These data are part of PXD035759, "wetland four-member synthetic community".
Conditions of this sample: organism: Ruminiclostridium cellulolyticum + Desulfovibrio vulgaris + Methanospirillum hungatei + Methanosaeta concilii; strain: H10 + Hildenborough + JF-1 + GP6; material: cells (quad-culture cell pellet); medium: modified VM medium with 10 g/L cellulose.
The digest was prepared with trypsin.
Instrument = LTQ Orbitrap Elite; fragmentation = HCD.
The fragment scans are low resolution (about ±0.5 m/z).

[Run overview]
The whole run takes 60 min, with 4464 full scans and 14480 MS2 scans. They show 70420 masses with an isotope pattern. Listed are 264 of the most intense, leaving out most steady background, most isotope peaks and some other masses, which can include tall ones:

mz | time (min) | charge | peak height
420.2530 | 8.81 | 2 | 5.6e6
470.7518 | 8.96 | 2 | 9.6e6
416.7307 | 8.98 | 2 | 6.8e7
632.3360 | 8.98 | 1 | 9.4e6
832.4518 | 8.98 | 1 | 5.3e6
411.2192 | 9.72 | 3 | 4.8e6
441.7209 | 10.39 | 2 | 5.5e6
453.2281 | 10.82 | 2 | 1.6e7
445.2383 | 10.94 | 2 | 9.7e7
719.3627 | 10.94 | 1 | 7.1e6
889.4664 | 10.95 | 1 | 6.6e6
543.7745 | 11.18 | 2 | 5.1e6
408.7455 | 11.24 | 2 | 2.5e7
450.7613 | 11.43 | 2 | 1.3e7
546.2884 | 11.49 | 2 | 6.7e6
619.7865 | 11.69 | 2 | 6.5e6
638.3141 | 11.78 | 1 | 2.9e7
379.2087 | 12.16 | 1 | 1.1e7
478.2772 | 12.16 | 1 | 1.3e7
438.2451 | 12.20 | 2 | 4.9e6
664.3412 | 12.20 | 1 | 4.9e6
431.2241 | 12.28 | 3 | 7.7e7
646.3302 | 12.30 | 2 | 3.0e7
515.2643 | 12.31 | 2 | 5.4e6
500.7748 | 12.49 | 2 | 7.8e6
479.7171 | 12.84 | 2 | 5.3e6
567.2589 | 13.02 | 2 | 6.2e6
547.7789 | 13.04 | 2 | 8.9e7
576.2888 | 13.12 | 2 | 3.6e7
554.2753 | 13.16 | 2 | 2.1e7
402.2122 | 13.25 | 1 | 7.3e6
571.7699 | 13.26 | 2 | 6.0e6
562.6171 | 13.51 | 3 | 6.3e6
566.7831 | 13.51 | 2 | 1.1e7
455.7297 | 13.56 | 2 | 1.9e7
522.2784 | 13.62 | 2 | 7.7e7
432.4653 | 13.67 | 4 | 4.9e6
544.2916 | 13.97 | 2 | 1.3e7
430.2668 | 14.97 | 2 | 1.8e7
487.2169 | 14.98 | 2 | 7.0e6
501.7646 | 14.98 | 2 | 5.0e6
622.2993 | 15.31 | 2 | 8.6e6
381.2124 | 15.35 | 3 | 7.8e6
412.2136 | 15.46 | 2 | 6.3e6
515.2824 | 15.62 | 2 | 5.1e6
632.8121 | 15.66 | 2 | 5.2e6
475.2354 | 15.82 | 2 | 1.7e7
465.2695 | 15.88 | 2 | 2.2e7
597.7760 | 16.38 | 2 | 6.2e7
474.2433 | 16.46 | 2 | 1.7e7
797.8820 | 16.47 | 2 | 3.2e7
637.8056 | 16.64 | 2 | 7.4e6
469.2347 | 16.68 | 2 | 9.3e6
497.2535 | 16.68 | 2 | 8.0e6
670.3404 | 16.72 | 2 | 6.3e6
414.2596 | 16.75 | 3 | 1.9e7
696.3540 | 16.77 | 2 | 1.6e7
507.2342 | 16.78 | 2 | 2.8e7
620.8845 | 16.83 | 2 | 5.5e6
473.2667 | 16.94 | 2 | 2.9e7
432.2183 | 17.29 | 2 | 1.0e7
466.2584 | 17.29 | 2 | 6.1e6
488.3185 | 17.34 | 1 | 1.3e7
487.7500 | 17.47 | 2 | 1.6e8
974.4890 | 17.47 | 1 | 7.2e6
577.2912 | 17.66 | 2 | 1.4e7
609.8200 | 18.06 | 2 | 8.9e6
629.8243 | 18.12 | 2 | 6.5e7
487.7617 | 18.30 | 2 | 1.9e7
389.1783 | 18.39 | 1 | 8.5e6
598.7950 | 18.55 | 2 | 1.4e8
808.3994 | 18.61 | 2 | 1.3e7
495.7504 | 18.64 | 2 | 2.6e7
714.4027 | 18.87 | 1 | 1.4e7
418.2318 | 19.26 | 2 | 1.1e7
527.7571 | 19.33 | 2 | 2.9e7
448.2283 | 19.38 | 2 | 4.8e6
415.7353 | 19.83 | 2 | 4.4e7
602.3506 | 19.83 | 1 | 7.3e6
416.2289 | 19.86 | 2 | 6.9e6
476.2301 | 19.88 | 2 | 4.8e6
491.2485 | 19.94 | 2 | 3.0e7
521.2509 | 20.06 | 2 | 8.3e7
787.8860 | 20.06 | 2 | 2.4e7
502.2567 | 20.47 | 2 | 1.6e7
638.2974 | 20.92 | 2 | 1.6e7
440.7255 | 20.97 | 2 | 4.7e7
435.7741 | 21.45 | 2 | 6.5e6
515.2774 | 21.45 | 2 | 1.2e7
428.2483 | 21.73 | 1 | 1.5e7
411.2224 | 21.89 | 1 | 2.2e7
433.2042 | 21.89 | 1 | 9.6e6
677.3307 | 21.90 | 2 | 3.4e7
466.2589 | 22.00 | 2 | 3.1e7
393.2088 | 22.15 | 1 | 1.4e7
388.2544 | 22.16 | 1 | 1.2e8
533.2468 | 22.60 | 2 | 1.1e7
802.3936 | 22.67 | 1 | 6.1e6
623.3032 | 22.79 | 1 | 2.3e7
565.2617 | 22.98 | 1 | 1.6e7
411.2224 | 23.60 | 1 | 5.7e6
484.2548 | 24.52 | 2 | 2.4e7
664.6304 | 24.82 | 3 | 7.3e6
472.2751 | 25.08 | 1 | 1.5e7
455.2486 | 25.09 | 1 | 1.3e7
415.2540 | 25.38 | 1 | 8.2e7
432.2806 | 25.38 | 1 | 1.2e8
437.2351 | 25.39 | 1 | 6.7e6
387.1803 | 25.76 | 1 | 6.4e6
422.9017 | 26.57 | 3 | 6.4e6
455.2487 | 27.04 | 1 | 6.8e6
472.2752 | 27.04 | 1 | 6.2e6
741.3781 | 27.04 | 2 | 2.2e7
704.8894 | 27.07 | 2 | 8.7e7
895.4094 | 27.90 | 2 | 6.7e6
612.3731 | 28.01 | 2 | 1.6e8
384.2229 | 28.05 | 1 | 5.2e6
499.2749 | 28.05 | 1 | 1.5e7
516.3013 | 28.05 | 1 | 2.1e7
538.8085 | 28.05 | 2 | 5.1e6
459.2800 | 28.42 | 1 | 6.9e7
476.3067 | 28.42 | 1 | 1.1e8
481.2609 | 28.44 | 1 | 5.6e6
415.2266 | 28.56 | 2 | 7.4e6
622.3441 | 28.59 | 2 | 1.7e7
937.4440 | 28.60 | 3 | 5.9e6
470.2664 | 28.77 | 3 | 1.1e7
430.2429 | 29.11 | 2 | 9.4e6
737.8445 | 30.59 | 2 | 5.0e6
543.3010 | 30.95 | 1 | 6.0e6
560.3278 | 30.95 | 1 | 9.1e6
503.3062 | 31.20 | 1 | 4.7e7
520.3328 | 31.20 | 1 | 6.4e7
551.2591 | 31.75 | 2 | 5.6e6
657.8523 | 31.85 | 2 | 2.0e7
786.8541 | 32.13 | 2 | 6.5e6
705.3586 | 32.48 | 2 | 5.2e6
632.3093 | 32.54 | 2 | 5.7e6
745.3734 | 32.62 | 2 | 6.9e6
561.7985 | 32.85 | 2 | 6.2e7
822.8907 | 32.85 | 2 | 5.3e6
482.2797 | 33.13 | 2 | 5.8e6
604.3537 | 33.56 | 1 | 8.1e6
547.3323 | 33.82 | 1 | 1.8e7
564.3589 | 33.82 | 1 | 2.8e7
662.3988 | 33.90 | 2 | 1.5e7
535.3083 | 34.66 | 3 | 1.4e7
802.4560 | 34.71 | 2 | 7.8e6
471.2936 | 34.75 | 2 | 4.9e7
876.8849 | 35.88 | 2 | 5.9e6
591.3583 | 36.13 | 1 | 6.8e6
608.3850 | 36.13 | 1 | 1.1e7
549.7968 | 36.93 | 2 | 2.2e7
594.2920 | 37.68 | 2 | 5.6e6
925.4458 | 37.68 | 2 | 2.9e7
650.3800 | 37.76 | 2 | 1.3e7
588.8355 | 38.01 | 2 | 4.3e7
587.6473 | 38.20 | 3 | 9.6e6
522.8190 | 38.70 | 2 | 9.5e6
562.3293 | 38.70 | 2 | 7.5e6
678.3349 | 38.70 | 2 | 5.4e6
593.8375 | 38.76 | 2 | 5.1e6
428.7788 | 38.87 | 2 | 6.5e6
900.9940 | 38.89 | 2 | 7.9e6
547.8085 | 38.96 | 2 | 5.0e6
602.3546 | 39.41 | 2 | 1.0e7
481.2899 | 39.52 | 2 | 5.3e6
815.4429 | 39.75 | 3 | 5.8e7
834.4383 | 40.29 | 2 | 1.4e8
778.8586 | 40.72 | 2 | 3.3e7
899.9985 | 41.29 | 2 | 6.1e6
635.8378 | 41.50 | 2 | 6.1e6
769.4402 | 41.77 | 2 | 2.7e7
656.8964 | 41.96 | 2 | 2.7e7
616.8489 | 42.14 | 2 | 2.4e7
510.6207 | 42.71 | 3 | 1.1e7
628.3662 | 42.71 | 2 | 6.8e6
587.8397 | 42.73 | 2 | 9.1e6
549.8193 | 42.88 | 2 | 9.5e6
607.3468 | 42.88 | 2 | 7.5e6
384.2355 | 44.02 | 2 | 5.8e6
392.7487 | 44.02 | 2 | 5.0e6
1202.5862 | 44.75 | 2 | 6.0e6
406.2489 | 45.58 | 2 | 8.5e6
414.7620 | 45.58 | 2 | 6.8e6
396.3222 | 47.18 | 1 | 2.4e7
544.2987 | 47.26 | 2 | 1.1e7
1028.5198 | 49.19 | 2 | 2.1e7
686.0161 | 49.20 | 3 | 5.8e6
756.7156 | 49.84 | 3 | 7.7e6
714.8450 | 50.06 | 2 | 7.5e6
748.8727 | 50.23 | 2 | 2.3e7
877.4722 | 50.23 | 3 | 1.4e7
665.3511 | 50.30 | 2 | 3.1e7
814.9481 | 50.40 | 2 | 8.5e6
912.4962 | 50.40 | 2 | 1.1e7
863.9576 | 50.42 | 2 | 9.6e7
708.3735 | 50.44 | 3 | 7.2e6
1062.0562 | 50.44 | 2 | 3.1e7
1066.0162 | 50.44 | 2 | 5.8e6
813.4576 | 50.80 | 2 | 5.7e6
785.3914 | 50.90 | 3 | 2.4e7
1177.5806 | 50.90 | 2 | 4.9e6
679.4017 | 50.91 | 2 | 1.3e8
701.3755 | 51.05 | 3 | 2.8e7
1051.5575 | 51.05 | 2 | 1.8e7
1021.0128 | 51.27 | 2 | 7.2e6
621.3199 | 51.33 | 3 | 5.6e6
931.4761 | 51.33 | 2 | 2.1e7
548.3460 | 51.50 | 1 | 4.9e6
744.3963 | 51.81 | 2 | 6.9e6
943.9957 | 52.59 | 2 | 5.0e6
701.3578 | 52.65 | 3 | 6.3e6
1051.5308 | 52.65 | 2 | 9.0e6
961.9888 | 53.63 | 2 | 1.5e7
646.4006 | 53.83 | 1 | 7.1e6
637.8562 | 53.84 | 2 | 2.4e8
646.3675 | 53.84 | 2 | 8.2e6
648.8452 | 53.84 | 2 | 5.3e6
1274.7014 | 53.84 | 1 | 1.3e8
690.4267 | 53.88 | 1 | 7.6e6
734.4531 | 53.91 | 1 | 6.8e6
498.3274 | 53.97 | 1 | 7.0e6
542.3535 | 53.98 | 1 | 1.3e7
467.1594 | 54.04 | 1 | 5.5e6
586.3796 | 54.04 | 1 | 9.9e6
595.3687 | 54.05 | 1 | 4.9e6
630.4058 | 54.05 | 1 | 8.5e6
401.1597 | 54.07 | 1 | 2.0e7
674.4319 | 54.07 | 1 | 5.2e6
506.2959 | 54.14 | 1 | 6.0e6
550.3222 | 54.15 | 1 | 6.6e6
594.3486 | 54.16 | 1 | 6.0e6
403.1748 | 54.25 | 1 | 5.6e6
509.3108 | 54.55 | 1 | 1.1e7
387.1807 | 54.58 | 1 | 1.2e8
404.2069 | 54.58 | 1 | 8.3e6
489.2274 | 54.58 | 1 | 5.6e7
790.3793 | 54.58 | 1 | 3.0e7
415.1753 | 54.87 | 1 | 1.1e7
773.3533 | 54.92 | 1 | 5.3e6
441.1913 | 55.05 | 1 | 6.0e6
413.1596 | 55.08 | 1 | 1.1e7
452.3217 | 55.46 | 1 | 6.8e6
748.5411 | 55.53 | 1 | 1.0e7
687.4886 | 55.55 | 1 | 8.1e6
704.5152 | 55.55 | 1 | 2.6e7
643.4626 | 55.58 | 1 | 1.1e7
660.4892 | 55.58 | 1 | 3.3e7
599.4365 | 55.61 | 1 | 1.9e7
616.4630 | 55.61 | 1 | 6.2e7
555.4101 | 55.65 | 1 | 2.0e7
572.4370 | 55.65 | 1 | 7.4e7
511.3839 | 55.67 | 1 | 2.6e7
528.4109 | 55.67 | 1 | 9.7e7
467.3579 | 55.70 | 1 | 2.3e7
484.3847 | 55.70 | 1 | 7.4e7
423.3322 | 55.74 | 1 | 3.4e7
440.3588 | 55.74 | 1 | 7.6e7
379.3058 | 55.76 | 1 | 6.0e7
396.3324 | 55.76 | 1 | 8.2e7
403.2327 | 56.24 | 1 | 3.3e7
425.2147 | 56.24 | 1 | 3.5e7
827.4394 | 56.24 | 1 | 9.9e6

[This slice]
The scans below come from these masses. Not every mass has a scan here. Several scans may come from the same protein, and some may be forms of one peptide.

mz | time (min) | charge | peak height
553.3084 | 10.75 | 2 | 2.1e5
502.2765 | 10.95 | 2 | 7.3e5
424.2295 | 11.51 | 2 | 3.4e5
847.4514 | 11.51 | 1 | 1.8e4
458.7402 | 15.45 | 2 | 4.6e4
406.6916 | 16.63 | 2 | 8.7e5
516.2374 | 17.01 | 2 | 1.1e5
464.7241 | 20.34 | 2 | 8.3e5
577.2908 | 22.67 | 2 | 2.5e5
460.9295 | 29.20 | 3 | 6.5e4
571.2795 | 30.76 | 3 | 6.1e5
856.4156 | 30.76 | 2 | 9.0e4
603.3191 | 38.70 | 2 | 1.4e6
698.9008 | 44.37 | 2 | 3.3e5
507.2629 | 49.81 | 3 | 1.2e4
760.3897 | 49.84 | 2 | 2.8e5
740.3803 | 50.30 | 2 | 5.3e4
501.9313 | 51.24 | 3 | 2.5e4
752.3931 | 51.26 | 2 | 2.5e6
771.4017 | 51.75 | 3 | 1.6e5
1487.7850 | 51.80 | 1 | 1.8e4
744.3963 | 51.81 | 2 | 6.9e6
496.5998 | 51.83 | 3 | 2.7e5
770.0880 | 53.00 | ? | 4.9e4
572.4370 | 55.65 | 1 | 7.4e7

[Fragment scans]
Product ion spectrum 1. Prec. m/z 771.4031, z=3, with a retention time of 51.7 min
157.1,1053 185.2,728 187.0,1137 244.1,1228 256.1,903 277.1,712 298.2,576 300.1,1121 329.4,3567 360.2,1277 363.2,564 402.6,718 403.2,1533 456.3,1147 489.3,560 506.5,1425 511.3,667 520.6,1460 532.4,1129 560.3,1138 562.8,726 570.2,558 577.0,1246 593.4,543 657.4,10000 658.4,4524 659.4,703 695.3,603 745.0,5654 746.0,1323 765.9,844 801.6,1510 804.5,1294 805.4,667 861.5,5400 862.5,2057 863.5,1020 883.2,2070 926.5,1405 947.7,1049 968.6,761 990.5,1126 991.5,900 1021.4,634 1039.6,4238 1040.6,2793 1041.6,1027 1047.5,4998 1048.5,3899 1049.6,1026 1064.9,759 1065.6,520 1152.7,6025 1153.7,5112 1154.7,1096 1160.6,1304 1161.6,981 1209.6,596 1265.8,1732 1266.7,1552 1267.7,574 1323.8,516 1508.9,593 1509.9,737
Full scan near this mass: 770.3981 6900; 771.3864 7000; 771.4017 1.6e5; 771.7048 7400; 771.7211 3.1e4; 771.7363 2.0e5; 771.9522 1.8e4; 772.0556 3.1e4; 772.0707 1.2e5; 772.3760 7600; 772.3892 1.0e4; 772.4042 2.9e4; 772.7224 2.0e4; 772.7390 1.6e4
Peak labels: 157.1 [a2], 185.2 [b2], 300.1 [b3], 329.4 [y7 2+], 360.2 [y4], 489.3 [y5], 520.6 [b9 2+], 532.4 [a5], 560.3 [y6 or b5], 577.0 [b10 2+], 657.4 [y7], 658.4 [y7 iso1], 804.5 [y8], 805.4 [y8 iso1], 861.5 [y9], 862.5 [y9 iso1], 926.5 [b8], 990.5 [y10], 991.5 [y10 iso1], 1039.6 [b9], 1040.6 [b9 iso1], 1047.5 [y11], 1048.5 [y11 iso1], 1064.9 [y20 2+], 1152.7 [b10], 1153.7 [b10 iso1], 1160.6 [y12], 1161.6 [y12 iso1], 1265.8 [b11], 1266.7 [b11 iso1], 1508.9 [b14]
Top hit: ALDFLNHDLLLGEGFPAEGGVK (near certain, 99%)
Source protein: Uncharacterized protein (Ccel_0895, B8I8N4)

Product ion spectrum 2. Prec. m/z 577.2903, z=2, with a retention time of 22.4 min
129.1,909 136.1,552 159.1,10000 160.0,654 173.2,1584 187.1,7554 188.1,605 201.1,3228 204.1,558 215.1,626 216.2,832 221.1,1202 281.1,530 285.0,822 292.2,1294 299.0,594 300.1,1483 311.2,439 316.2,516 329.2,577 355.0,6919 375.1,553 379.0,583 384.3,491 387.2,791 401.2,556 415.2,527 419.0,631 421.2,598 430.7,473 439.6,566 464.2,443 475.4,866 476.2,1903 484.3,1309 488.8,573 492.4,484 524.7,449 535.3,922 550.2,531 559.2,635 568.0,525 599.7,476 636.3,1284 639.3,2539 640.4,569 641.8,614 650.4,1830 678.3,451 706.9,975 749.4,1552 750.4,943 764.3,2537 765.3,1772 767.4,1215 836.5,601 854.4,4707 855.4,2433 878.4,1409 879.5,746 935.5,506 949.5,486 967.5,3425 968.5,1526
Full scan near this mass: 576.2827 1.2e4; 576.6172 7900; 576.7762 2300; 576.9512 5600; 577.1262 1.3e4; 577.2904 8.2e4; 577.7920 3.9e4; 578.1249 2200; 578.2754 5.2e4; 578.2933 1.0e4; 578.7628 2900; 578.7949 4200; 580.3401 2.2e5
Peak labels: 136.1 [immonium Y], 159.1 [a2], 187.1 [b2], 201.1 [y2-H2O], 300.1 [b3], 384.3 [y6 2+], 387.2 [b4], 475.4 [y8-H2O 2+], 476.2 [y4], 484.3 [y8 2+], 639.3 [y5], 640.4 [y5 iso1], 650.4 [a6], 678.3 [b6], 749.4 [y6-H2O], 767.4 [y6], 854.4 [y7], 855.4 [y7 iso1], 935.5 [b8], 949.5 [y8-H2O], 967.5 [y8], 968.5 [y8 iso1]
Top hit: SVLSQYKEEA (near certain, 99%)
Source protein: ABC transporter related (Ccel_0466, B8I6F6)

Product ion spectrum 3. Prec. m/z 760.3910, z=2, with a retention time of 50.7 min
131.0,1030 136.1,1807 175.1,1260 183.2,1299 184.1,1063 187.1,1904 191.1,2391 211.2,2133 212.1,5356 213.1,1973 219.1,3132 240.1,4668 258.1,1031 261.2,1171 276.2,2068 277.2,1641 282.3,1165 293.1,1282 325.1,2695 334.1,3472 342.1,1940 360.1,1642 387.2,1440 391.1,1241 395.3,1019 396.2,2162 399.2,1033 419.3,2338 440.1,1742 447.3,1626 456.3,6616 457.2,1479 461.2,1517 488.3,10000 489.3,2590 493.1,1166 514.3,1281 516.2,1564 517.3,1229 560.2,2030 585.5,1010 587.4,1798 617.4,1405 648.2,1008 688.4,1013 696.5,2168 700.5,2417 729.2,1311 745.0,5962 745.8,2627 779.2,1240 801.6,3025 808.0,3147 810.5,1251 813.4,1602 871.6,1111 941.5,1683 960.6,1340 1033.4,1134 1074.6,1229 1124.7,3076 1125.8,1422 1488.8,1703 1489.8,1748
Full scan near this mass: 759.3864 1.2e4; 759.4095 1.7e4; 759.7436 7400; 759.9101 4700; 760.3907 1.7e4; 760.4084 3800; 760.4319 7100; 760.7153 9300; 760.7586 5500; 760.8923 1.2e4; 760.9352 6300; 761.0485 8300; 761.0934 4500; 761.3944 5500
Peak labels: 191.1 [a2], 219.1 [b2], 258.1 [y2-H2O], 276.2 [y2], 334.1 [b3], 391.1 [y3], 419.3 [a4], 447.3 [b4], 488.3 [y4], 489.3 [y4 iso1], 560.2 [b5], 587.4 [y5], 700.5 [y6], 813.4 [y7], 960.6 [y8]
Top hit: M[Oxidation]ADIIM[Oxidation]ILVPDEK (near certain, 99%)
Source protein: Ketol-acid reductoisomerase (NADP(+)) (ilvC, B8I1T8)

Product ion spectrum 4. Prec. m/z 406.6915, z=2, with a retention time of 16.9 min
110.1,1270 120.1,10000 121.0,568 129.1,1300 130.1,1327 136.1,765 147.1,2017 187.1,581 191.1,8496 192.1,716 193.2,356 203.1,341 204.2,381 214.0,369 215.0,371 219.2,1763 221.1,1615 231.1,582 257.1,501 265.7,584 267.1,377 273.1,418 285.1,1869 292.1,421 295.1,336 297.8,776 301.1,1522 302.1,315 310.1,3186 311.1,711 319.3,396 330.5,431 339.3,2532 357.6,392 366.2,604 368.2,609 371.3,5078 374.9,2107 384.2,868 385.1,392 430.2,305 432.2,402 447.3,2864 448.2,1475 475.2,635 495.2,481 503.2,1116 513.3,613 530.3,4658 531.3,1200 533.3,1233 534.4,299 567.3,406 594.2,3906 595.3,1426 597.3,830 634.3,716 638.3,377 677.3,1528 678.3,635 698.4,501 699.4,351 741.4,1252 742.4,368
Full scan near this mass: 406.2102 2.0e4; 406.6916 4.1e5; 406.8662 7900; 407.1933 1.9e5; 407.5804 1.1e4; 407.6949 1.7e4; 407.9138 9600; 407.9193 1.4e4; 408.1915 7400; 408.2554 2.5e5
Peak labels: none made
Top hit: no confident match

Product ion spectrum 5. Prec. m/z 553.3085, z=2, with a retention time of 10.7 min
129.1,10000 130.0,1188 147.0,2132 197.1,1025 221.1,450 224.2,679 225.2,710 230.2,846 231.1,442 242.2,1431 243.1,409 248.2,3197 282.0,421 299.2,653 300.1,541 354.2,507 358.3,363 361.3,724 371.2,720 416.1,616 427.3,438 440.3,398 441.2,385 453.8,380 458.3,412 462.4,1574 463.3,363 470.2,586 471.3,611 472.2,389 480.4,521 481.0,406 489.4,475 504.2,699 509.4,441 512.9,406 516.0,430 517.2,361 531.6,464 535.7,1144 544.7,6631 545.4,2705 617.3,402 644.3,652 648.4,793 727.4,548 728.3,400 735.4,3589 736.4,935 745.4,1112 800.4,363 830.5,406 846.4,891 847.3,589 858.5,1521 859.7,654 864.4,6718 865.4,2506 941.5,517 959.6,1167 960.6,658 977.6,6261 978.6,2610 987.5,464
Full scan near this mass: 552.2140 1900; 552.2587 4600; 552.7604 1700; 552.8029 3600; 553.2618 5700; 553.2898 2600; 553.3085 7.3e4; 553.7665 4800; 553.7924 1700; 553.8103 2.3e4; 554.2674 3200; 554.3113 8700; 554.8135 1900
Peak labels: 129.1 [y1-H2O], 147.0 [y1], 224.2 [b2-H2O], 225.2 [b2-NH3], 230.2 [y2-H2O], 242.2 [b2], 248.2 [y2], 354.2 [b3-NH3], 361.3 [y3], 371.2 [b3], 440.3 [b4-H2O], 458.3 [b4], 462.4 [y4], 463.3 [y4 iso1], 489.4 [y9 2+], 544.7 [parent-H2O 2+], 644.3 [b6], 648.4 [y6], 727.4 [b7-H2O], 735.4 [y7], 736.4 [y7 iso1], 745.4 [b7], 830.5 [a8], 846.4 [y8-H2O], 847.3 [y8-H2O iso1], 858.5 [b8], 859.7 [b8 iso1], 864.4 [y8], 865.4 [y8 iso1], 941.5 [b9-H2O], 959.6 [b9], 977.6 [y9], 978.6 [y9 iso1]
Top hit: KLESGETITK (near certain, 99%)
Source protein: Single-strand binding protein/Primosomal replication protein n (Ccel_1522, B8I248)

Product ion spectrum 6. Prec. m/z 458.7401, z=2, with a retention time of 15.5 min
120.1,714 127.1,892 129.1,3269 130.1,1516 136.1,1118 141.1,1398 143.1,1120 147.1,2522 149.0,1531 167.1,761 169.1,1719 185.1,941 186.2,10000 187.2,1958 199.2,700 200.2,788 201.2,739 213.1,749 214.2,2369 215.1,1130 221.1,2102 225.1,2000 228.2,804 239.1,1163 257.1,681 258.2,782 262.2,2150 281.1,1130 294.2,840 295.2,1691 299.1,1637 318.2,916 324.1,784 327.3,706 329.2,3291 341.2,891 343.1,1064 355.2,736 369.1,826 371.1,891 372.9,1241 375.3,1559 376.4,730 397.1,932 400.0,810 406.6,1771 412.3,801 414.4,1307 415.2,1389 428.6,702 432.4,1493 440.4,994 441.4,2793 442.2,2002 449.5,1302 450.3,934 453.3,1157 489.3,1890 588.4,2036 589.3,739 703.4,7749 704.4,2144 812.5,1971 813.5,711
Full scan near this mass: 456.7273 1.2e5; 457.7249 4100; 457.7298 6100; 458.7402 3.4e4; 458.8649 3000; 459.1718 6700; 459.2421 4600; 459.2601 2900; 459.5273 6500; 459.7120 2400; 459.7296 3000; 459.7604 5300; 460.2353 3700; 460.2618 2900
Peak labels: 129.1 [y1-H2O], 147.1 [y1], 186.2 [a2], 214.2 [b2], 262.2 [y2], 329.2 [b3], 375.3 [y3], 489.3 [y4], 588.4 [y5], 589.3 [y5 iso1], 703.4 [y6], 704.4 [y6 iso1]
Top hit: NVDVNIDK (near certain, 99%)
Source protein: ABC transporter related (Ccel_0466, B8I6F6)

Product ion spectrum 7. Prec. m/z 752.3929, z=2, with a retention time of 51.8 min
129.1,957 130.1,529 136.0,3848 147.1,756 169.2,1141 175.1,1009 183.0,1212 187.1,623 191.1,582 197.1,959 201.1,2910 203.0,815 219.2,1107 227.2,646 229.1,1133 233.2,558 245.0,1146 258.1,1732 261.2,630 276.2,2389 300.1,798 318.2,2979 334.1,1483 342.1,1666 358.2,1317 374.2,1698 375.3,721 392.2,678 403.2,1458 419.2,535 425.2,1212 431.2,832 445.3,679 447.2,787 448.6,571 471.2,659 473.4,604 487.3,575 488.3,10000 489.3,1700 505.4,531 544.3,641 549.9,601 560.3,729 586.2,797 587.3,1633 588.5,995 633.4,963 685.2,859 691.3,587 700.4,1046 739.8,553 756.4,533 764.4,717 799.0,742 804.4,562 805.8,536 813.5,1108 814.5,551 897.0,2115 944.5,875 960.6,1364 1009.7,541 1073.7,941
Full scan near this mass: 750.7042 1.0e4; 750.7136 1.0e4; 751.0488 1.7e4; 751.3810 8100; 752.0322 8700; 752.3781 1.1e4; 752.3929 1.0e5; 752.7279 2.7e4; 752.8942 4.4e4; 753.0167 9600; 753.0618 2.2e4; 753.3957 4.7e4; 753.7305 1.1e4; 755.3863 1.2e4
Compared with scan 3, this peptide measures about 16.00 Da lighter. Recurring here: that scan's y2, y4, y5, y6, y7 and y8. Shifted by that mass: scan 3's b2 to 203.0, b3 to 318.2, b4 to 431.2, b5 to 544.3.
Peak labels: 129.1 [y1-H2O], 147.1 [y1], 175.1 [a2], 203.0 [b2], 258.1 [y2-H2O], 276.2 [y2], 300.1 [b3-H2O], 318.2 [b3], 374.2 [y3-NH3], 403.2 [a4], 431.2 [b4], 471.2 [y4-NH3], 488.3 [y4], 489.3 [y4 iso1], 544.3 [b5], 587.3 [y5], 691.3 [b6], 700.4 [y6], 804.4 [b7], 813.5 [y7], 814.5 [y7 iso1], 960.6 [y8], 1073.7 [y9]
Top hit: MADIIM[Oxidation]ILVPDEK (near certain, 98%)
Source protein: Ketol-acid reductoisomerase (NADP(+)) (ilvC, B8I1T8)

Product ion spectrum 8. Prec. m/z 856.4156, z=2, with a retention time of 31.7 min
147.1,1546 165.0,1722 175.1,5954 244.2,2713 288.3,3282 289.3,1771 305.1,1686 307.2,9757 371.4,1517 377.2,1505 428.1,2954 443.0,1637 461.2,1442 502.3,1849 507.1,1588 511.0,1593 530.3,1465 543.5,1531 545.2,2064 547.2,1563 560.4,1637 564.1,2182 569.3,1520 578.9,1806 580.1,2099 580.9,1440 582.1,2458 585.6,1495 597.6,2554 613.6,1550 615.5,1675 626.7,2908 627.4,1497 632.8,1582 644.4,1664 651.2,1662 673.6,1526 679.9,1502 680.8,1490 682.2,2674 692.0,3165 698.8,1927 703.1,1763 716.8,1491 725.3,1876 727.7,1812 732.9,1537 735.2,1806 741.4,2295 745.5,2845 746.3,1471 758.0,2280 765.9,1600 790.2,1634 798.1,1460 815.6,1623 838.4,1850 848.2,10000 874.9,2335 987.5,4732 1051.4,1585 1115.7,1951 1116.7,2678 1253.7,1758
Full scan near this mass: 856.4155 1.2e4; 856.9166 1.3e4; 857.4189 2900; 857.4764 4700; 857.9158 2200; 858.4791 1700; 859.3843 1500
Peak labels: 175.1 [y1], 244.2 [b2], 288.3 [y2], 545.2 [y5], 569.3 [a5], 580.1 [b5-NH3], 644.4 [y6], 725.3 [b6], 745.5 [y7], 746.3 [y7 iso1], 838.4 [b7], 987.5 [y9], 1051.4 [b9-NH3], 1115.7 [y10]
Top hit: NESEHQLETVGAELR (near certain, 99%)
Source protein: Ketol-acid reductoisomerase (NADP(+)) (ilvC, B8I1T8)

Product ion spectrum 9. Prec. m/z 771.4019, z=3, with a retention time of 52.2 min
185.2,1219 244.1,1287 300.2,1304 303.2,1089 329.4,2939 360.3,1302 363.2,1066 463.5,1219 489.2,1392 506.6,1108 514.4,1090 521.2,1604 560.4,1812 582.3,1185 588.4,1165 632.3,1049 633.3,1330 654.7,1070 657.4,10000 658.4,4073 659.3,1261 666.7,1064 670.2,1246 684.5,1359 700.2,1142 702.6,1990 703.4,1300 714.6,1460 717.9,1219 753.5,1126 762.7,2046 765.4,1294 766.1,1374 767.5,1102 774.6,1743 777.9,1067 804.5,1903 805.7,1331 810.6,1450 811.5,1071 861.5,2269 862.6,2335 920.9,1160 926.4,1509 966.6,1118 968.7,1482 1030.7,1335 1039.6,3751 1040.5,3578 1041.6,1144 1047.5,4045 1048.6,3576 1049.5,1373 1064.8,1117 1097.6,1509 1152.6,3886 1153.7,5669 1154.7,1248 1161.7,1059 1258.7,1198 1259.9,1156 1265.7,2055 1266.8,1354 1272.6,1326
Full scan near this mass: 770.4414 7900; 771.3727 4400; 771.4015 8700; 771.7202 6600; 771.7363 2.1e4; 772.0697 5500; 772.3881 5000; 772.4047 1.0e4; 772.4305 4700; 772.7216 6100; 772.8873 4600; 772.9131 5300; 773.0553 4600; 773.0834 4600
The same precursor as scan 1 and at about the same time. Recurring here: that scan's y4, y5, y7, y7 2+, y8, y9, y11 and y20 2+.
Peak labels: 185.2 [b2], 300.2 [b3], 303.2 [y3], 329.4 [y7 2+], 360.3 [y4], 489.2 [y5], 560.4 [y6 or b5], 633.3 [b11 2+], 657.4 [y7], 658.4 [y7 iso1], 765.4 [parent-H2O 3+], 804.5 [y8], 861.5 [y9], 926.4 [b8], 1039.6 [b9], 1047.5 [y11], 1064.8 [y20 2+], 1152.6 [b10], 1265.7 [b11], 1266.8 [b11 iso1]
Top hit: ALDFLNHDLLLGEGFPAEGGVK (near certain, 99%)
Source protein: Uncharacterized protein (Ccel_0895, B8I8N4)

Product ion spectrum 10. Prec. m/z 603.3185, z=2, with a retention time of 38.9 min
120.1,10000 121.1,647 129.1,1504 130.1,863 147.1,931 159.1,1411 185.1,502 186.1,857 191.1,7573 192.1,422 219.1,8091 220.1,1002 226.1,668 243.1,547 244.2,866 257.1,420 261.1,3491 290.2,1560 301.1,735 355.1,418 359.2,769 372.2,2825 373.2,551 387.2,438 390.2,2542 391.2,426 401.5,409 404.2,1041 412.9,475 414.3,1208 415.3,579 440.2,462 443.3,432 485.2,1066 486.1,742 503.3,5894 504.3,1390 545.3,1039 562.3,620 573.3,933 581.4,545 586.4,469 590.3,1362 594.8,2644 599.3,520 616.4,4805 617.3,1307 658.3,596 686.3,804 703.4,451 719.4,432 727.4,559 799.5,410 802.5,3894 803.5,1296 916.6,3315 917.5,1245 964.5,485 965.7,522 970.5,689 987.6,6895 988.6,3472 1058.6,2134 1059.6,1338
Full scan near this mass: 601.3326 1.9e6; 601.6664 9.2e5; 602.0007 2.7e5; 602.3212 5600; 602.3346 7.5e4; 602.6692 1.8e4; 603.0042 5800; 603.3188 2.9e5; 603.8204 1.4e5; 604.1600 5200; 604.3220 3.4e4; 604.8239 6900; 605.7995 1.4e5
Peak labels: 129.1 [y1-H2O], 147.1 [y1], 159.1 [immonium W], 191.1 [a2], 219.1 [b2], 243.1 [y2-H2O], 244.2 [y2-NH3], 261.1 [y2], 290.2 [b3], 372.2 [y3-H2O], 387.2 [b4-NH3], 390.2 [y3], 391.2 [y3 iso1], 404.2 [b4], 503.3 [y4], 504.3 [y4 iso1], 573.3 [b5-NH3], 590.3 [b5], 599.3 [y5-NH3], 616.4 [y5], 617.3 [y5 iso1], 686.3 [b6-NH3], 703.4 [b6], 799.5 [b7-NH3], 802.5 [y6], 803.5 [y6 iso1], 916.6 [y7], 917.5 [y7 iso1], 970.5 [y8-NH3], 987.6 [y8], 988.6 [y8 iso1], 1058.6 [y9]
Top hit: FAANWIIENK (near certain, 99%)
Source protein: Ketol-acid reductoisomerase (NADP(+)) (ilvC, B8I1T8)

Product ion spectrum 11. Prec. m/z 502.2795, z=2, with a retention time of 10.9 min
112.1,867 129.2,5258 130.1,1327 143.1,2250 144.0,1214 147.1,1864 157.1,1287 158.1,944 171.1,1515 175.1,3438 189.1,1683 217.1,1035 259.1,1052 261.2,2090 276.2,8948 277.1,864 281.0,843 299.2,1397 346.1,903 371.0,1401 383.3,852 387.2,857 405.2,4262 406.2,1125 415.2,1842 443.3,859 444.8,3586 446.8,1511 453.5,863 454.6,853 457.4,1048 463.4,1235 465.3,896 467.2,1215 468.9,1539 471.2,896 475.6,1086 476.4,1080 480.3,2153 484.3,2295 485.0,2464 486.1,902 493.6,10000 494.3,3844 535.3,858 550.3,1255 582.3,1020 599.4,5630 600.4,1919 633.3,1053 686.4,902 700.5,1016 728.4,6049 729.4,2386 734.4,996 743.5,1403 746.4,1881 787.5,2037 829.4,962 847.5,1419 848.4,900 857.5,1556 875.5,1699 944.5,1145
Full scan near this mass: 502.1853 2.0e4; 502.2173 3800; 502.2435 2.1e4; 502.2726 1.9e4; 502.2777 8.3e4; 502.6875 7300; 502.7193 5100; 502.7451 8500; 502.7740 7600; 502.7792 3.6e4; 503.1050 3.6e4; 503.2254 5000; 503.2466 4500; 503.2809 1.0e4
Peak labels: 129.2 [a1], 157.1 [y1-H2O], 175.1 [y1], 259.1 [y2-NH3], 276.2 [y2], 383.3 [b3], 387.2 [y3-H2O], 405.2 [y3], 406.2 [y3 iso1], 484.3 [b4], 493.6 [parent-H2O 2+], 494.3 [parent-NH3 2+], 582.3 [b5-NH3], 599.4 [b5], 600.4 [b5 iso1], 728.4 [b6], 729.4 [b6 iso1], 734.4 [y6], 829.4 [b7], 847.5 [y7], 848.4 [y7 iso1]
Top hit: RIITDETR (near certain, 99%)
Source protein: Ketol-acid reductoisomerase (NADP(+)) (ilvC, B8I1T8)

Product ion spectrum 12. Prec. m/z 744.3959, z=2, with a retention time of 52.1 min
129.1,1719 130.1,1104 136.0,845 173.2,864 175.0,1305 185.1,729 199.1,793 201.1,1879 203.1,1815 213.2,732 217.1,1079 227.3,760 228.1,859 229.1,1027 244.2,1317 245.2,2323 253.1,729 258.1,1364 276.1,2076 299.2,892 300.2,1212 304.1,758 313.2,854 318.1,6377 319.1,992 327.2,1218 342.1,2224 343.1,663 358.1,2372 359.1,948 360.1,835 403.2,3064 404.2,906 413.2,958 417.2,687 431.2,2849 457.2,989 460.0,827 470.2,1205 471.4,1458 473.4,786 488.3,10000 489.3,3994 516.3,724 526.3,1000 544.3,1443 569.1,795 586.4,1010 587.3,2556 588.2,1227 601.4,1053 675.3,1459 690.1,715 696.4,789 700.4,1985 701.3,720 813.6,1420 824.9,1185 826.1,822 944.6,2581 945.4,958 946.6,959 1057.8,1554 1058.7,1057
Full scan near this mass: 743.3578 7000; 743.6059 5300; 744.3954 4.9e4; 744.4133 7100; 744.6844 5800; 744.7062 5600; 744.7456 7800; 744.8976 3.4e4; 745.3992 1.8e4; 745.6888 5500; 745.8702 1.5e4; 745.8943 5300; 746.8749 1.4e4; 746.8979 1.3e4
Relative to scan 7, the neutral mass is about 15.99 Da lighter. Shared peaks include that scan's b3, b4, b5, y2, y4, y5, y6 and y7. Moved by the same mass: that scan's b6 to 675.3, y8 to 944.6.
Peak labels: 129.1 [y1-H2O], 175.0 [a2], 185.1 [b2-H2O], 203.1 [b2], 258.1 [y2-H2O], 276.1 [y2], 300.2 [b3-H2O], 318.1 [b3], 403.2 [a4], 413.2 [b4-H2O], 431.2 [b4], 470.2 [y4-H2O], 488.3 [y4], 489.3 [y4 iso1], 516.3 [a5], 526.3 [b5-H2O], 544.3 [b5], 587.3 [y5], 588.2 [y5 iso1], 675.3 [b6], 700.4 [y6], 701.3 [y6 iso1], 813.6 [y7], 944.6 [y8], 945.4 [y8 iso1]
Top hit: MADIIMILVPDEK (near certain, 99%)
Source protein: Ketol-acid reductoisomerase (NADP(+)) (ilvC, B8I1T8)

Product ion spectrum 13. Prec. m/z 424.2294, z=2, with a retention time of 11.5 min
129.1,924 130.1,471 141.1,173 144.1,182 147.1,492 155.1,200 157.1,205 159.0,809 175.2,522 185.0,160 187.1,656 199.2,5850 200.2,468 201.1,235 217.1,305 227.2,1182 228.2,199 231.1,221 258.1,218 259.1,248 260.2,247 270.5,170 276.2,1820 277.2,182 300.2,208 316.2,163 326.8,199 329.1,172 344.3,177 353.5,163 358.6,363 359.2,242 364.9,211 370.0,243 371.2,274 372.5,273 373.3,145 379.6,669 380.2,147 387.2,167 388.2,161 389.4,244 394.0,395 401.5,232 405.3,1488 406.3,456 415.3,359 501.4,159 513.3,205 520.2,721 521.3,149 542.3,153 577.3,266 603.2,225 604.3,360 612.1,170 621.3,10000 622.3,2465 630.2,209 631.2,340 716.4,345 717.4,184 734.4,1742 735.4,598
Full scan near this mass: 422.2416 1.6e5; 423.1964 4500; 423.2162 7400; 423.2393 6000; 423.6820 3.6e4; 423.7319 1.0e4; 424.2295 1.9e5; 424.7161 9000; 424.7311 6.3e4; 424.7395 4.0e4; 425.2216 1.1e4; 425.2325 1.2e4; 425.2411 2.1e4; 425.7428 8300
Relative to scan 11, the neutral mass is about 156.10 Da lighter. Recurring here: scan 11's y1, y2, y3 and y6. Moved by the same mass: scan 11's b3 to 227.2 (b2 here).
Peak labels: 175.2 [y1], 199.2 [a2], 227.2 [b2], 276.2 [y2], 300.2 [a3], 405.3 [y3], 406.3 [y3 iso1], 520.2 [y4], 521.3 [y4 iso1], 603.2 [y5-H2O], 604.3 [y5-NH3], 621.3 [y5], 622.3 [y5 iso1], 716.4 [y6-H2O], 734.4 [y6], 735.4 [y6 iso1]
Top hit: IITDETR (near certain, 99%)
Source protein: Ketol-acid reductoisomerase (NADP(+)) (ilvC, B8I1T8)

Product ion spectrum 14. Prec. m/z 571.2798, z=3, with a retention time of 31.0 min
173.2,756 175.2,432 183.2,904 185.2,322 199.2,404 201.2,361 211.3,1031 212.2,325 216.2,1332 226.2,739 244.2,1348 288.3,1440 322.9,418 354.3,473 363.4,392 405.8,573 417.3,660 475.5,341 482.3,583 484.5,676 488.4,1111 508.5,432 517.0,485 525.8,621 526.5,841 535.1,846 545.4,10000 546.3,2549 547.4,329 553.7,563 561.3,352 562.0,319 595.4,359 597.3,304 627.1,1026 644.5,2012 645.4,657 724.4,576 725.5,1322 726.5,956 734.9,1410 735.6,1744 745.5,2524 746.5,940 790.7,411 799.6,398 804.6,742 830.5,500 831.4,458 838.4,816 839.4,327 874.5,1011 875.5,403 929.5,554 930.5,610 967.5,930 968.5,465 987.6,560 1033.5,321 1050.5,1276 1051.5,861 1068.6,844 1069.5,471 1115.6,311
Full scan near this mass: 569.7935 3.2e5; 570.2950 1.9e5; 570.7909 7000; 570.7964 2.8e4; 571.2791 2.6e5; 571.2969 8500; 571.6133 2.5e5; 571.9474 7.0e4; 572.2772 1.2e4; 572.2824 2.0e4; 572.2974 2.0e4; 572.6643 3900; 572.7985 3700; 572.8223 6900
Same neutral mass as scan 8, in a different charge state. The peaks in common include scan 8's b7, y1, y2, y5, y6, y7, y9 and y10.
Peak labels: 175.2 [y1], 216.2 [a2], 226.2 [b2-H2O], 244.2 [b2], 288.3 [y2], 322.9 [y6 2+], 363.4 [b6 2+], 417.3 [y3], 488.4 [y4], 535.1 [b9 2+], 545.4 [y5], 546.3 [y5 iso1], 597.3 [b5], 627.1 [y11 2+], 644.5 [y6], 645.4 [y6 iso1], 725.5 [b6], 734.9 [y13 2+], 745.5 [y7], 746.5 [y7 iso1], 799.6 [y14 2+], 838.4 [b7], 839.4 [b7 iso1], 874.5 [y8], 875.5 [y8 iso1], 967.5 [b8], 968.5 [b8 iso1], 987.6 [y9], 1050.5 [b9-H2O], 1051.5 [b9-H2O iso1], 1068.6 [b9], 1069.5 [b9 iso1], 1115.6 [y10]
Top hit: NESEHQLETVGAELR (near certain, 99%)
Source protein: Ketol-acid reductoisomerase (NADP(+)) (ilvC, B8I1T8)

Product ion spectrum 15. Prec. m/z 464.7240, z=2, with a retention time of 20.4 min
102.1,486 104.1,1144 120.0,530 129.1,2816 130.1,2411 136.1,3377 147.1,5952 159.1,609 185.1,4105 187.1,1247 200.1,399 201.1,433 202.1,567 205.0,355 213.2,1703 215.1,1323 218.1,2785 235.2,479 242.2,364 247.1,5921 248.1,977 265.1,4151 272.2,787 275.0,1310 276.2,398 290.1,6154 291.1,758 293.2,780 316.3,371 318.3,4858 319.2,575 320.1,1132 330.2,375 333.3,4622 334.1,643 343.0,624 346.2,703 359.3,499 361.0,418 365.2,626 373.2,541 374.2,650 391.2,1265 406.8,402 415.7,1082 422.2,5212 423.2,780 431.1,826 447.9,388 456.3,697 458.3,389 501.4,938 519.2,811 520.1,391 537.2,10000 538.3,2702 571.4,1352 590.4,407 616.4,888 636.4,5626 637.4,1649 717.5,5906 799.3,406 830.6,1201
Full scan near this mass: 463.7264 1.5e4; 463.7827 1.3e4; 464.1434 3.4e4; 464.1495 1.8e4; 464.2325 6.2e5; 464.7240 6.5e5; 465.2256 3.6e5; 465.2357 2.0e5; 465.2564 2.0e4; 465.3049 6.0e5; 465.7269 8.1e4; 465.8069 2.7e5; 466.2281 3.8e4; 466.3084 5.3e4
Peak labels: 102.1 [a1], 120.0 [immonium F], 129.1 [y1-H2O], 136.1 [immonium Y], 147.1 [y1], 200.1 [y2-H2O], 201.1 [y2-NH3], 218.1 [y2], 265.1 [a2], 275.0 [b2-H2O], 293.2 [b2], 365.2 [y3], 374.2 [b3-H2O], 391.2 [y7-H2O 2+], 422.2 [y4], 423.2 [y4 iso1], 519.2 [y5-H2O], 537.2 [y5], 538.3 [y5 iso1], 636.4 [y6], 637.4 [y6 iso1], 799.3 [y7]
Top hit: EYVDGFAK (near certain, 99%)
Source protein: Methionine--tRNA ligase (metG, B8HZV7)

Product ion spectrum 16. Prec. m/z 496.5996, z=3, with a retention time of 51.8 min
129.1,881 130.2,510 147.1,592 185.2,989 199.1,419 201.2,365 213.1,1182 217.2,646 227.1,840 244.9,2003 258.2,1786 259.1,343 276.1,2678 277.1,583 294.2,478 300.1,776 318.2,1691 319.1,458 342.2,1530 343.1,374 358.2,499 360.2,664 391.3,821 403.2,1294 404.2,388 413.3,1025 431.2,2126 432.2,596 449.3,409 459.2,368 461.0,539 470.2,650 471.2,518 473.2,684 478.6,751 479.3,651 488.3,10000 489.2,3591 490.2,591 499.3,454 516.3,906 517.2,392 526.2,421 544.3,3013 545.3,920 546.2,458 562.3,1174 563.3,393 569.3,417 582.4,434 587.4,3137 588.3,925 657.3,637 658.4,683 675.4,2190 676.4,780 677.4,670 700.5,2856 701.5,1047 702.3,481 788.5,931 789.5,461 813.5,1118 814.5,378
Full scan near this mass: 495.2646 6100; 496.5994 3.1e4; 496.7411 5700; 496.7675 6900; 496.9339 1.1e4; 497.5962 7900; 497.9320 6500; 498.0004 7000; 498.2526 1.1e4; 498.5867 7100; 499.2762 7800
Same neutral mass as scan 12, at another charge and at about the same time. Recurring here: that scan's b4, b5, b6, y2, y4, y5, y6 and y7.
Peak labels: 129.1 [y1-H2O], 147.1 [y1], 185.2 [b2-H2O], 244.9 [y4 2+], 258.2 [y2-H2O], 276.1 [y2], 294.2 [y5 2+], 300.1 [b3-H2O], 318.2 [b3], 342.2 [y6-NH3 2+ or y6-H2O 2+], 391.3 [y3], 413.3 [b4-H2O], 431.2 [b4], 432.2 [b4 iso1], 488.3 [y4], 489.2 [y4 iso1], 516.3 [a5], 544.3 [b5], 545.3 [b5 iso1], 569.3 [y5-H2O], 587.4 [y5], 588.3 [y5 iso1], 657.3 [b6-H2O], 675.4 [b6], 676.4 [b6 iso1], 700.5 [y6], 701.5 [y6 iso1], 788.5 [b7], 789.5 [b7 iso1], 813.5 [y7], 814.5 [y7 iso1]
Top hit: MADIIMILVPDEK (near certain, 99%)
Source protein: Ketol-acid reductoisomerase (NADP(+)) (ilvC, B8I1T8)

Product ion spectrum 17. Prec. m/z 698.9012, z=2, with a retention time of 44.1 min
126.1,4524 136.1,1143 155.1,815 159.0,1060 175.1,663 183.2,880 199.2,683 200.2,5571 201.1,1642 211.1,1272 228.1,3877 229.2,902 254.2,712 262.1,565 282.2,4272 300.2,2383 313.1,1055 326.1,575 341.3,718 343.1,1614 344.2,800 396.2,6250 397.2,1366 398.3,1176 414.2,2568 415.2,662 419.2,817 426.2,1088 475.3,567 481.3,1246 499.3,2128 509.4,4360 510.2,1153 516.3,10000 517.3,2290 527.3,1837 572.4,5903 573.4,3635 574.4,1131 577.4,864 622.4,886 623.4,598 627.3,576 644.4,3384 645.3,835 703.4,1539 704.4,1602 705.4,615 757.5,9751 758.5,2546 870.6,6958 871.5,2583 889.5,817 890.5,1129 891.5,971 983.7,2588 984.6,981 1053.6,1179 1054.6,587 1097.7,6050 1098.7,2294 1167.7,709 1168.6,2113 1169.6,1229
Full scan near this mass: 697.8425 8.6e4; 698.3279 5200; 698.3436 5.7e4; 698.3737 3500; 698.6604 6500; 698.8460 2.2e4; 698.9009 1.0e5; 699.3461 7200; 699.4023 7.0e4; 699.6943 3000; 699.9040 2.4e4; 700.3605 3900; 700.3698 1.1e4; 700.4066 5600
Peak labels: none made
Top hit: no confident match

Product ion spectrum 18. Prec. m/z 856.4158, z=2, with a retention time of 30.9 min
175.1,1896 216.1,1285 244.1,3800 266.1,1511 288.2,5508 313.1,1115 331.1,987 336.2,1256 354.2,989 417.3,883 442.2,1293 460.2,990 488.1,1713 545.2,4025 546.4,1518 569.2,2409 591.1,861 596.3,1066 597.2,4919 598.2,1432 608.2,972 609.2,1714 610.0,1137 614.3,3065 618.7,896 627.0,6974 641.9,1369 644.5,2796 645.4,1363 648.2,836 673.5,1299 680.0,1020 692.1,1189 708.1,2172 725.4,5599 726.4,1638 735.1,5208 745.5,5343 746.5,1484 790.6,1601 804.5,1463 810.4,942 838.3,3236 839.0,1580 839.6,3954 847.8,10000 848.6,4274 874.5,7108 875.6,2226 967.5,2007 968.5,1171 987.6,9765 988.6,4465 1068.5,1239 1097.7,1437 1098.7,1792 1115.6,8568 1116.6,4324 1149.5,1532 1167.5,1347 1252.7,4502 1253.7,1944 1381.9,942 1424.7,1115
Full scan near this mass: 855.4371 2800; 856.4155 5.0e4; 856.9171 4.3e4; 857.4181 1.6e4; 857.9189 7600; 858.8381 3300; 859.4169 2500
Same precursor as scan 8. Shared peaks include scan 8's b7, y1, y2, y5, y6, y7, y9 and y10.
Peak labels: 175.1 [y1], 216.1 [a2], 244.1 [b2], 288.2 [y2], 313.1 [b3-H2O], 331.1 [b3], 417.3 [y3], 442.2 [b4-H2O], 460.2 [b4], 545.2 [y5], 546.4 [y5 iso1], 569.2 [a5], 597.2 [b5], 598.2 [b5 iso1], 627.0 [y11 2+], 644.5 [y6], 645.4 [y6 iso1], 725.4 [b6], 726.4 [b6 iso1], 735.1 [y13 2+], 745.5 [y7], 746.5 [y7 iso1], 790.6 [y14-H2O 2+], 810.4 [a7], 838.3 [b7], 847.8 [parent-H2O 2+], 874.5 [y8], 875.6 [y8 iso1], 967.5 [b8], 968.5 [b8 iso1], 987.6 [y9], 988.6 [y9 iso1], 1068.5 [b9], 1115.6 [y10], 1116.6 [y10 iso1], 1149.5 [b10-H2O], 1167.5 [b10], 1252.7 [y11], 1253.7 [y11 iso1], 1381.9 [y12], 1424.7 [b13]
Top hit: NESEHQLETVGAELR (near certain, 99%)
Source protein: Ketol-acid reductoisomerase (NADP(+)) (ilvC, B8I1T8)

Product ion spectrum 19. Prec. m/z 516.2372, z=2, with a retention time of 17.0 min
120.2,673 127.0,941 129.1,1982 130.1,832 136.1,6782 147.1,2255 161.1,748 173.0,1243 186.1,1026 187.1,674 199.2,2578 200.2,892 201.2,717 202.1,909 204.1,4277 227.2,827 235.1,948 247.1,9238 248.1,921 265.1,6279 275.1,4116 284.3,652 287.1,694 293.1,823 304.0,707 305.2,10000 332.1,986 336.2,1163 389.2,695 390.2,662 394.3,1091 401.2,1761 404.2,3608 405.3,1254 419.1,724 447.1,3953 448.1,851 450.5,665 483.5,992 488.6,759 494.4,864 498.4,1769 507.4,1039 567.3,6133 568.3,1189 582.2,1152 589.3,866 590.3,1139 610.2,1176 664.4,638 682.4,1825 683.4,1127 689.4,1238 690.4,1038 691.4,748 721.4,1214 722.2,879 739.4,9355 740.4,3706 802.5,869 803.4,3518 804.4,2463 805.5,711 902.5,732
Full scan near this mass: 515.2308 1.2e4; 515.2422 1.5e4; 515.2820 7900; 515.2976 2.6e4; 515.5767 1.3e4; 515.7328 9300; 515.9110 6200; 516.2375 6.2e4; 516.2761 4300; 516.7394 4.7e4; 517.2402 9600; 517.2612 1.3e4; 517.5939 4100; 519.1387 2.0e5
Peak labels: 129.1 [y1-H2O], 136.1 [immonium Y], 147.1 [y1], 186.1 [y2-H2O], 204.1 [y2], 265.1 [a2], 275.1 [b2-H2O], 284.3 [y5 2+], 287.1 [y3-H2O], 293.1 [b2], 305.2 [y3], 332.1 [b3-H2O], 404.2 [y4], 405.3 [y4 iso1], 447.1 [b4-H2O], 448.1 [b4-H2O iso1], 507.4 [parent-H2O 2+], 567.3 [y5], 568.3 [y5 iso1], 610.2 [b5-H2O], 664.4 [y6-H2O], 682.4 [y6], 739.4 [y7], 740.4 [y7 iso1], 902.5 [y8]
Top hit: EYGDYVTGK (near certain, 99%)
Source protein: Ketol-acid reductoisomerase (NADP(+)) (ilvC, B8I1T8)

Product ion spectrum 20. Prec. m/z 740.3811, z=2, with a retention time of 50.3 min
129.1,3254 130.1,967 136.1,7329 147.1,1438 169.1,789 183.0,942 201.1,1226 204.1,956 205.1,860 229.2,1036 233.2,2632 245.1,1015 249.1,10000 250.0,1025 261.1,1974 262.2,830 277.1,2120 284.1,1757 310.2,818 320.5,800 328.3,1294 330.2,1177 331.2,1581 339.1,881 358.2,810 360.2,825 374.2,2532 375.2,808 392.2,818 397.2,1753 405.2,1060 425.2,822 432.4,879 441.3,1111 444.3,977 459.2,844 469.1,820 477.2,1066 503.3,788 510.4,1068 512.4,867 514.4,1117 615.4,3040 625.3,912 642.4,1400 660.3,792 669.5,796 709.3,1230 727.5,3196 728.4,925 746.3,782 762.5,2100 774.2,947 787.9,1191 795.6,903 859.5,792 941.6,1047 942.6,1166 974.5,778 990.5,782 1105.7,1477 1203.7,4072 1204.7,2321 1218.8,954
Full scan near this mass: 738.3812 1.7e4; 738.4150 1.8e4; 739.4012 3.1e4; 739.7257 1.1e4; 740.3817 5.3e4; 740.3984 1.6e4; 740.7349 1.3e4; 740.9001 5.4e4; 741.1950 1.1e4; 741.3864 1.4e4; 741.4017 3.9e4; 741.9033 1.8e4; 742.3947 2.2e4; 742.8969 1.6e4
Peak labels: 129.1 [y1-H2O], 147.1 [y1], 249.1 [a2], 277.1 [b2], 331.2 [y3], 374.2 [b3-H2O], 375.2 [b3-H2O iso1], 392.2 [b3], 444.3 [y4], 503.3 [b4-H2O], 727.5 [y6], 728.4 [y6 iso1], 1203.7 [y10], 1204.7 [y10 iso1]
Top hit: YIDETMPWILAK (very likely, 95%)
Source protein: Methionine--tRNA ligase (metG, B8HZV7)

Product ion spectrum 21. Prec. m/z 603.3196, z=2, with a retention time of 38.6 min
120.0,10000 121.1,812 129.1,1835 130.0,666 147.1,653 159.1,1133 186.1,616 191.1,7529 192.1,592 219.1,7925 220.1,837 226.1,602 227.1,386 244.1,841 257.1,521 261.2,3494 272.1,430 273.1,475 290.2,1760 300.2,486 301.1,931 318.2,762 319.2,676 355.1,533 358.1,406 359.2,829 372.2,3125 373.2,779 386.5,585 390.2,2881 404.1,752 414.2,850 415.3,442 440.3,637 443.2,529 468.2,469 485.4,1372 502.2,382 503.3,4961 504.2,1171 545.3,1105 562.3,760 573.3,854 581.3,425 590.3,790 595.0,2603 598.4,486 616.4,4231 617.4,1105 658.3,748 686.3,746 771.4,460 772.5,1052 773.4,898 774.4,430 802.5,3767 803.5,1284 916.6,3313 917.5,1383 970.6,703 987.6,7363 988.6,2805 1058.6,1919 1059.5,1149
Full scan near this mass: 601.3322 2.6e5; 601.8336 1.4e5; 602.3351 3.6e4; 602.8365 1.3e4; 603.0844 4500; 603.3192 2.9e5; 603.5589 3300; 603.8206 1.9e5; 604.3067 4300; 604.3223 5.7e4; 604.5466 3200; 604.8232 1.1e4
The same precursor as scan 10 and at about the same time. The peaks in common include scan 10's y2, y3, y4, y5, y6, y7, y8 and y9.
Peak labels: 129.1 [y1-H2O], 147.1 [y1], 159.1 [immonium W], 191.1 [a2], 219.1 [b2], 244.1 [y2-NH3], 261.2 [y2], 272.1 [b3-H2O], 290.2 [b3], 372.2 [y3-H2O], 390.2 [y3], 404.1 [b4], 485.4 [y4-H2O or y8-H2O 2+], 503.3 [y4], 504.2 [y4 iso1], 562.3 [a5], 573.3 [b5-NH3], 590.3 [b5], 598.4 [y5-H2O], 616.4 [y5], 617.4 [y5 iso1], 686.3 [b6-NH3], 802.5 [y6], 803.5 [y6 iso1], 916.6 [y7], 917.5 [y7 iso1], 970.6 [y8-NH3], 987.6 [y8], 988.6 [y8 iso1], 1058.6 [y9]
Top hit: FAANWIIENK (near certain, 99%)
Source protein: Ketol-acid reductoisomerase (NADP(+)) (ilvC, B8I1T8)

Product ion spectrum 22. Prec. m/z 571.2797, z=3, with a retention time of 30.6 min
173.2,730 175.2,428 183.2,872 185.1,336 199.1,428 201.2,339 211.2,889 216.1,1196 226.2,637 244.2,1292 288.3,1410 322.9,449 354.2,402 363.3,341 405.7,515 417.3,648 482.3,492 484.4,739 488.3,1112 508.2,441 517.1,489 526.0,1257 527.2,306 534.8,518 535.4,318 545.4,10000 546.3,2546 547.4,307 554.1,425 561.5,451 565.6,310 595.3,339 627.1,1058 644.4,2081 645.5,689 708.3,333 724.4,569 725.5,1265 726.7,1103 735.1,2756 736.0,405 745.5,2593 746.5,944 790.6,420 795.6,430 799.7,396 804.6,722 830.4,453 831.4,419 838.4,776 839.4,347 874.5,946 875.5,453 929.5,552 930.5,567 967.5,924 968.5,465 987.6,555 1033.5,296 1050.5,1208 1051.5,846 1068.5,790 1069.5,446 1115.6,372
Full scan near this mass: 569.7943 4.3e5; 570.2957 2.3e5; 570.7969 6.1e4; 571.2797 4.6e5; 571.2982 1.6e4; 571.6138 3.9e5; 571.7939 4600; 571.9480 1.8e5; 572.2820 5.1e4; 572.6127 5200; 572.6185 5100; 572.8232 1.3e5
The same neutral mass as scan 18, in a different charge state and at about the same time. Shared peaks include that scan's y5, y6, y7, y8, y9, y10, y11 2+ and y13 2+.
Peak labels: 175.2 [y1], 216.1 [a2], 226.2 [b2-H2O], 244.2 [b2], 288.3 [y2], 322.9 [y6 2+], 363.3 [b6 2+], 417.3 [y3], 488.3 [y4], 526.0 [b9-H2O 2+], 534.8 [b9 2+], 545.4 [y5], 546.3 [y5 iso1], 627.1 [y11 2+], 644.4 [y6], 645.5 [y6 iso1], 708.3 [b6-NH3], 735.1 [y13 2+], 745.5 [y7], 746.5 [y7 iso1], 799.7 [y14 2+], 838.4 [b7], 839.4 [b7 iso1], 874.5 [y8], 875.5 [y8 iso1], 967.5 [b8], 968.5 [b8 iso1], 987.6 [y9], 1050.5 [b9-H2O], 1051.5 [b9-H2O iso1], 1068.5 [b9], 1069.5 [b9 iso1], 1115.6 [y10]
Top hit: NESEHQLETVGAELR (near certain, 99%)
Source protein: Ketol-acid reductoisomerase (NADP(+)) (ilvC, B8I1T8)

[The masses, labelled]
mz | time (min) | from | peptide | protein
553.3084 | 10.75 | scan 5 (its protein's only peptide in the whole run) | KLESGETITK | Single-strand binding protein/Primosomal replication protein n (B8I248) (rests on one peptide)
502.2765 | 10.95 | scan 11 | RIITDETR | ilvC
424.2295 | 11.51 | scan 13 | IITDETR | ilvC
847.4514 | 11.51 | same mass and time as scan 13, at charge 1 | IITDETR | ilvC
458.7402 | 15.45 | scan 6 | NVDVNIDK | ABC transporter related (B8I6F6)
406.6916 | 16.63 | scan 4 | unlabelled | -
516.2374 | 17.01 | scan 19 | EYGDYVTGK | ilvC
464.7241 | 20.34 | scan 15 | EYVDGFAK | metG
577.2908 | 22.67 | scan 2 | SVLSQYKEEA | ABC transporter related (B8I6F6)
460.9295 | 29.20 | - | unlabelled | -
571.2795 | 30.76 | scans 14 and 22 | NESEHQLETVGAELR | ilvC
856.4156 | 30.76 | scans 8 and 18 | NESEHQLETVGAELR | ilvC
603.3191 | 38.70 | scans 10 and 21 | FAANWIIENK | ilvC
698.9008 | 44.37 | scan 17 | unlabelled | -
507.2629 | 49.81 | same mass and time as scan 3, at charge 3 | M[Oxidation]ADIIM[Oxidation]ILVPDEK | ilvC
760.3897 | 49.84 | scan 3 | M[Oxidation]ADIIM[Oxidation]ILVPDEK | ilvC
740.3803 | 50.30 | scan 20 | YIDETMPWILAK | metG
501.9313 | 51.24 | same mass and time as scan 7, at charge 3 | MADIIM[Oxidation]ILVPDEK | ilvC
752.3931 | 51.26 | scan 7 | MADIIM[Oxidation]ILVPDEK | ilvC
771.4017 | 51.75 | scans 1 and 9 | ALDFLNHDLLLGEGFPAEGGVK | Uncharacterized protein (B8I8N4)
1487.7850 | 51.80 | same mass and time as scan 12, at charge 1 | MADIIMILVPDEK | ilvC
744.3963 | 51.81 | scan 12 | MADIIMILVPDEK | ilvC
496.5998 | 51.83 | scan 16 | MADIIMILVPDEK | ilvC
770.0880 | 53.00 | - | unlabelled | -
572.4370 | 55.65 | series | probably an ethoxylated polymer, in a series with steps of C2H4O | -

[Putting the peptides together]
- Scans 2 and 6: 2 peptides of ABC transporter related (Ccel_0466, B8I6F6). These scans cover residues 24-31 and 233-242 of its 242 residues.
- Scans 3, 7, 8, 10, 11, 12, 13, 14, 16, 18, 19, 21 and 22: 6 peptides of Ketol-acid reductoisomerase (NADP(+)) (ilvC, B8I1T8). These scans cover residues 73-85, 256-272, 287-296 and 309-323 of its 331 residues.
- Scans 15 and 20: 2 peptides of Methionine--tRNA ligase (metG, B8HZV7). These scans cover residues 70-77 and 425-436 of its 654 residues.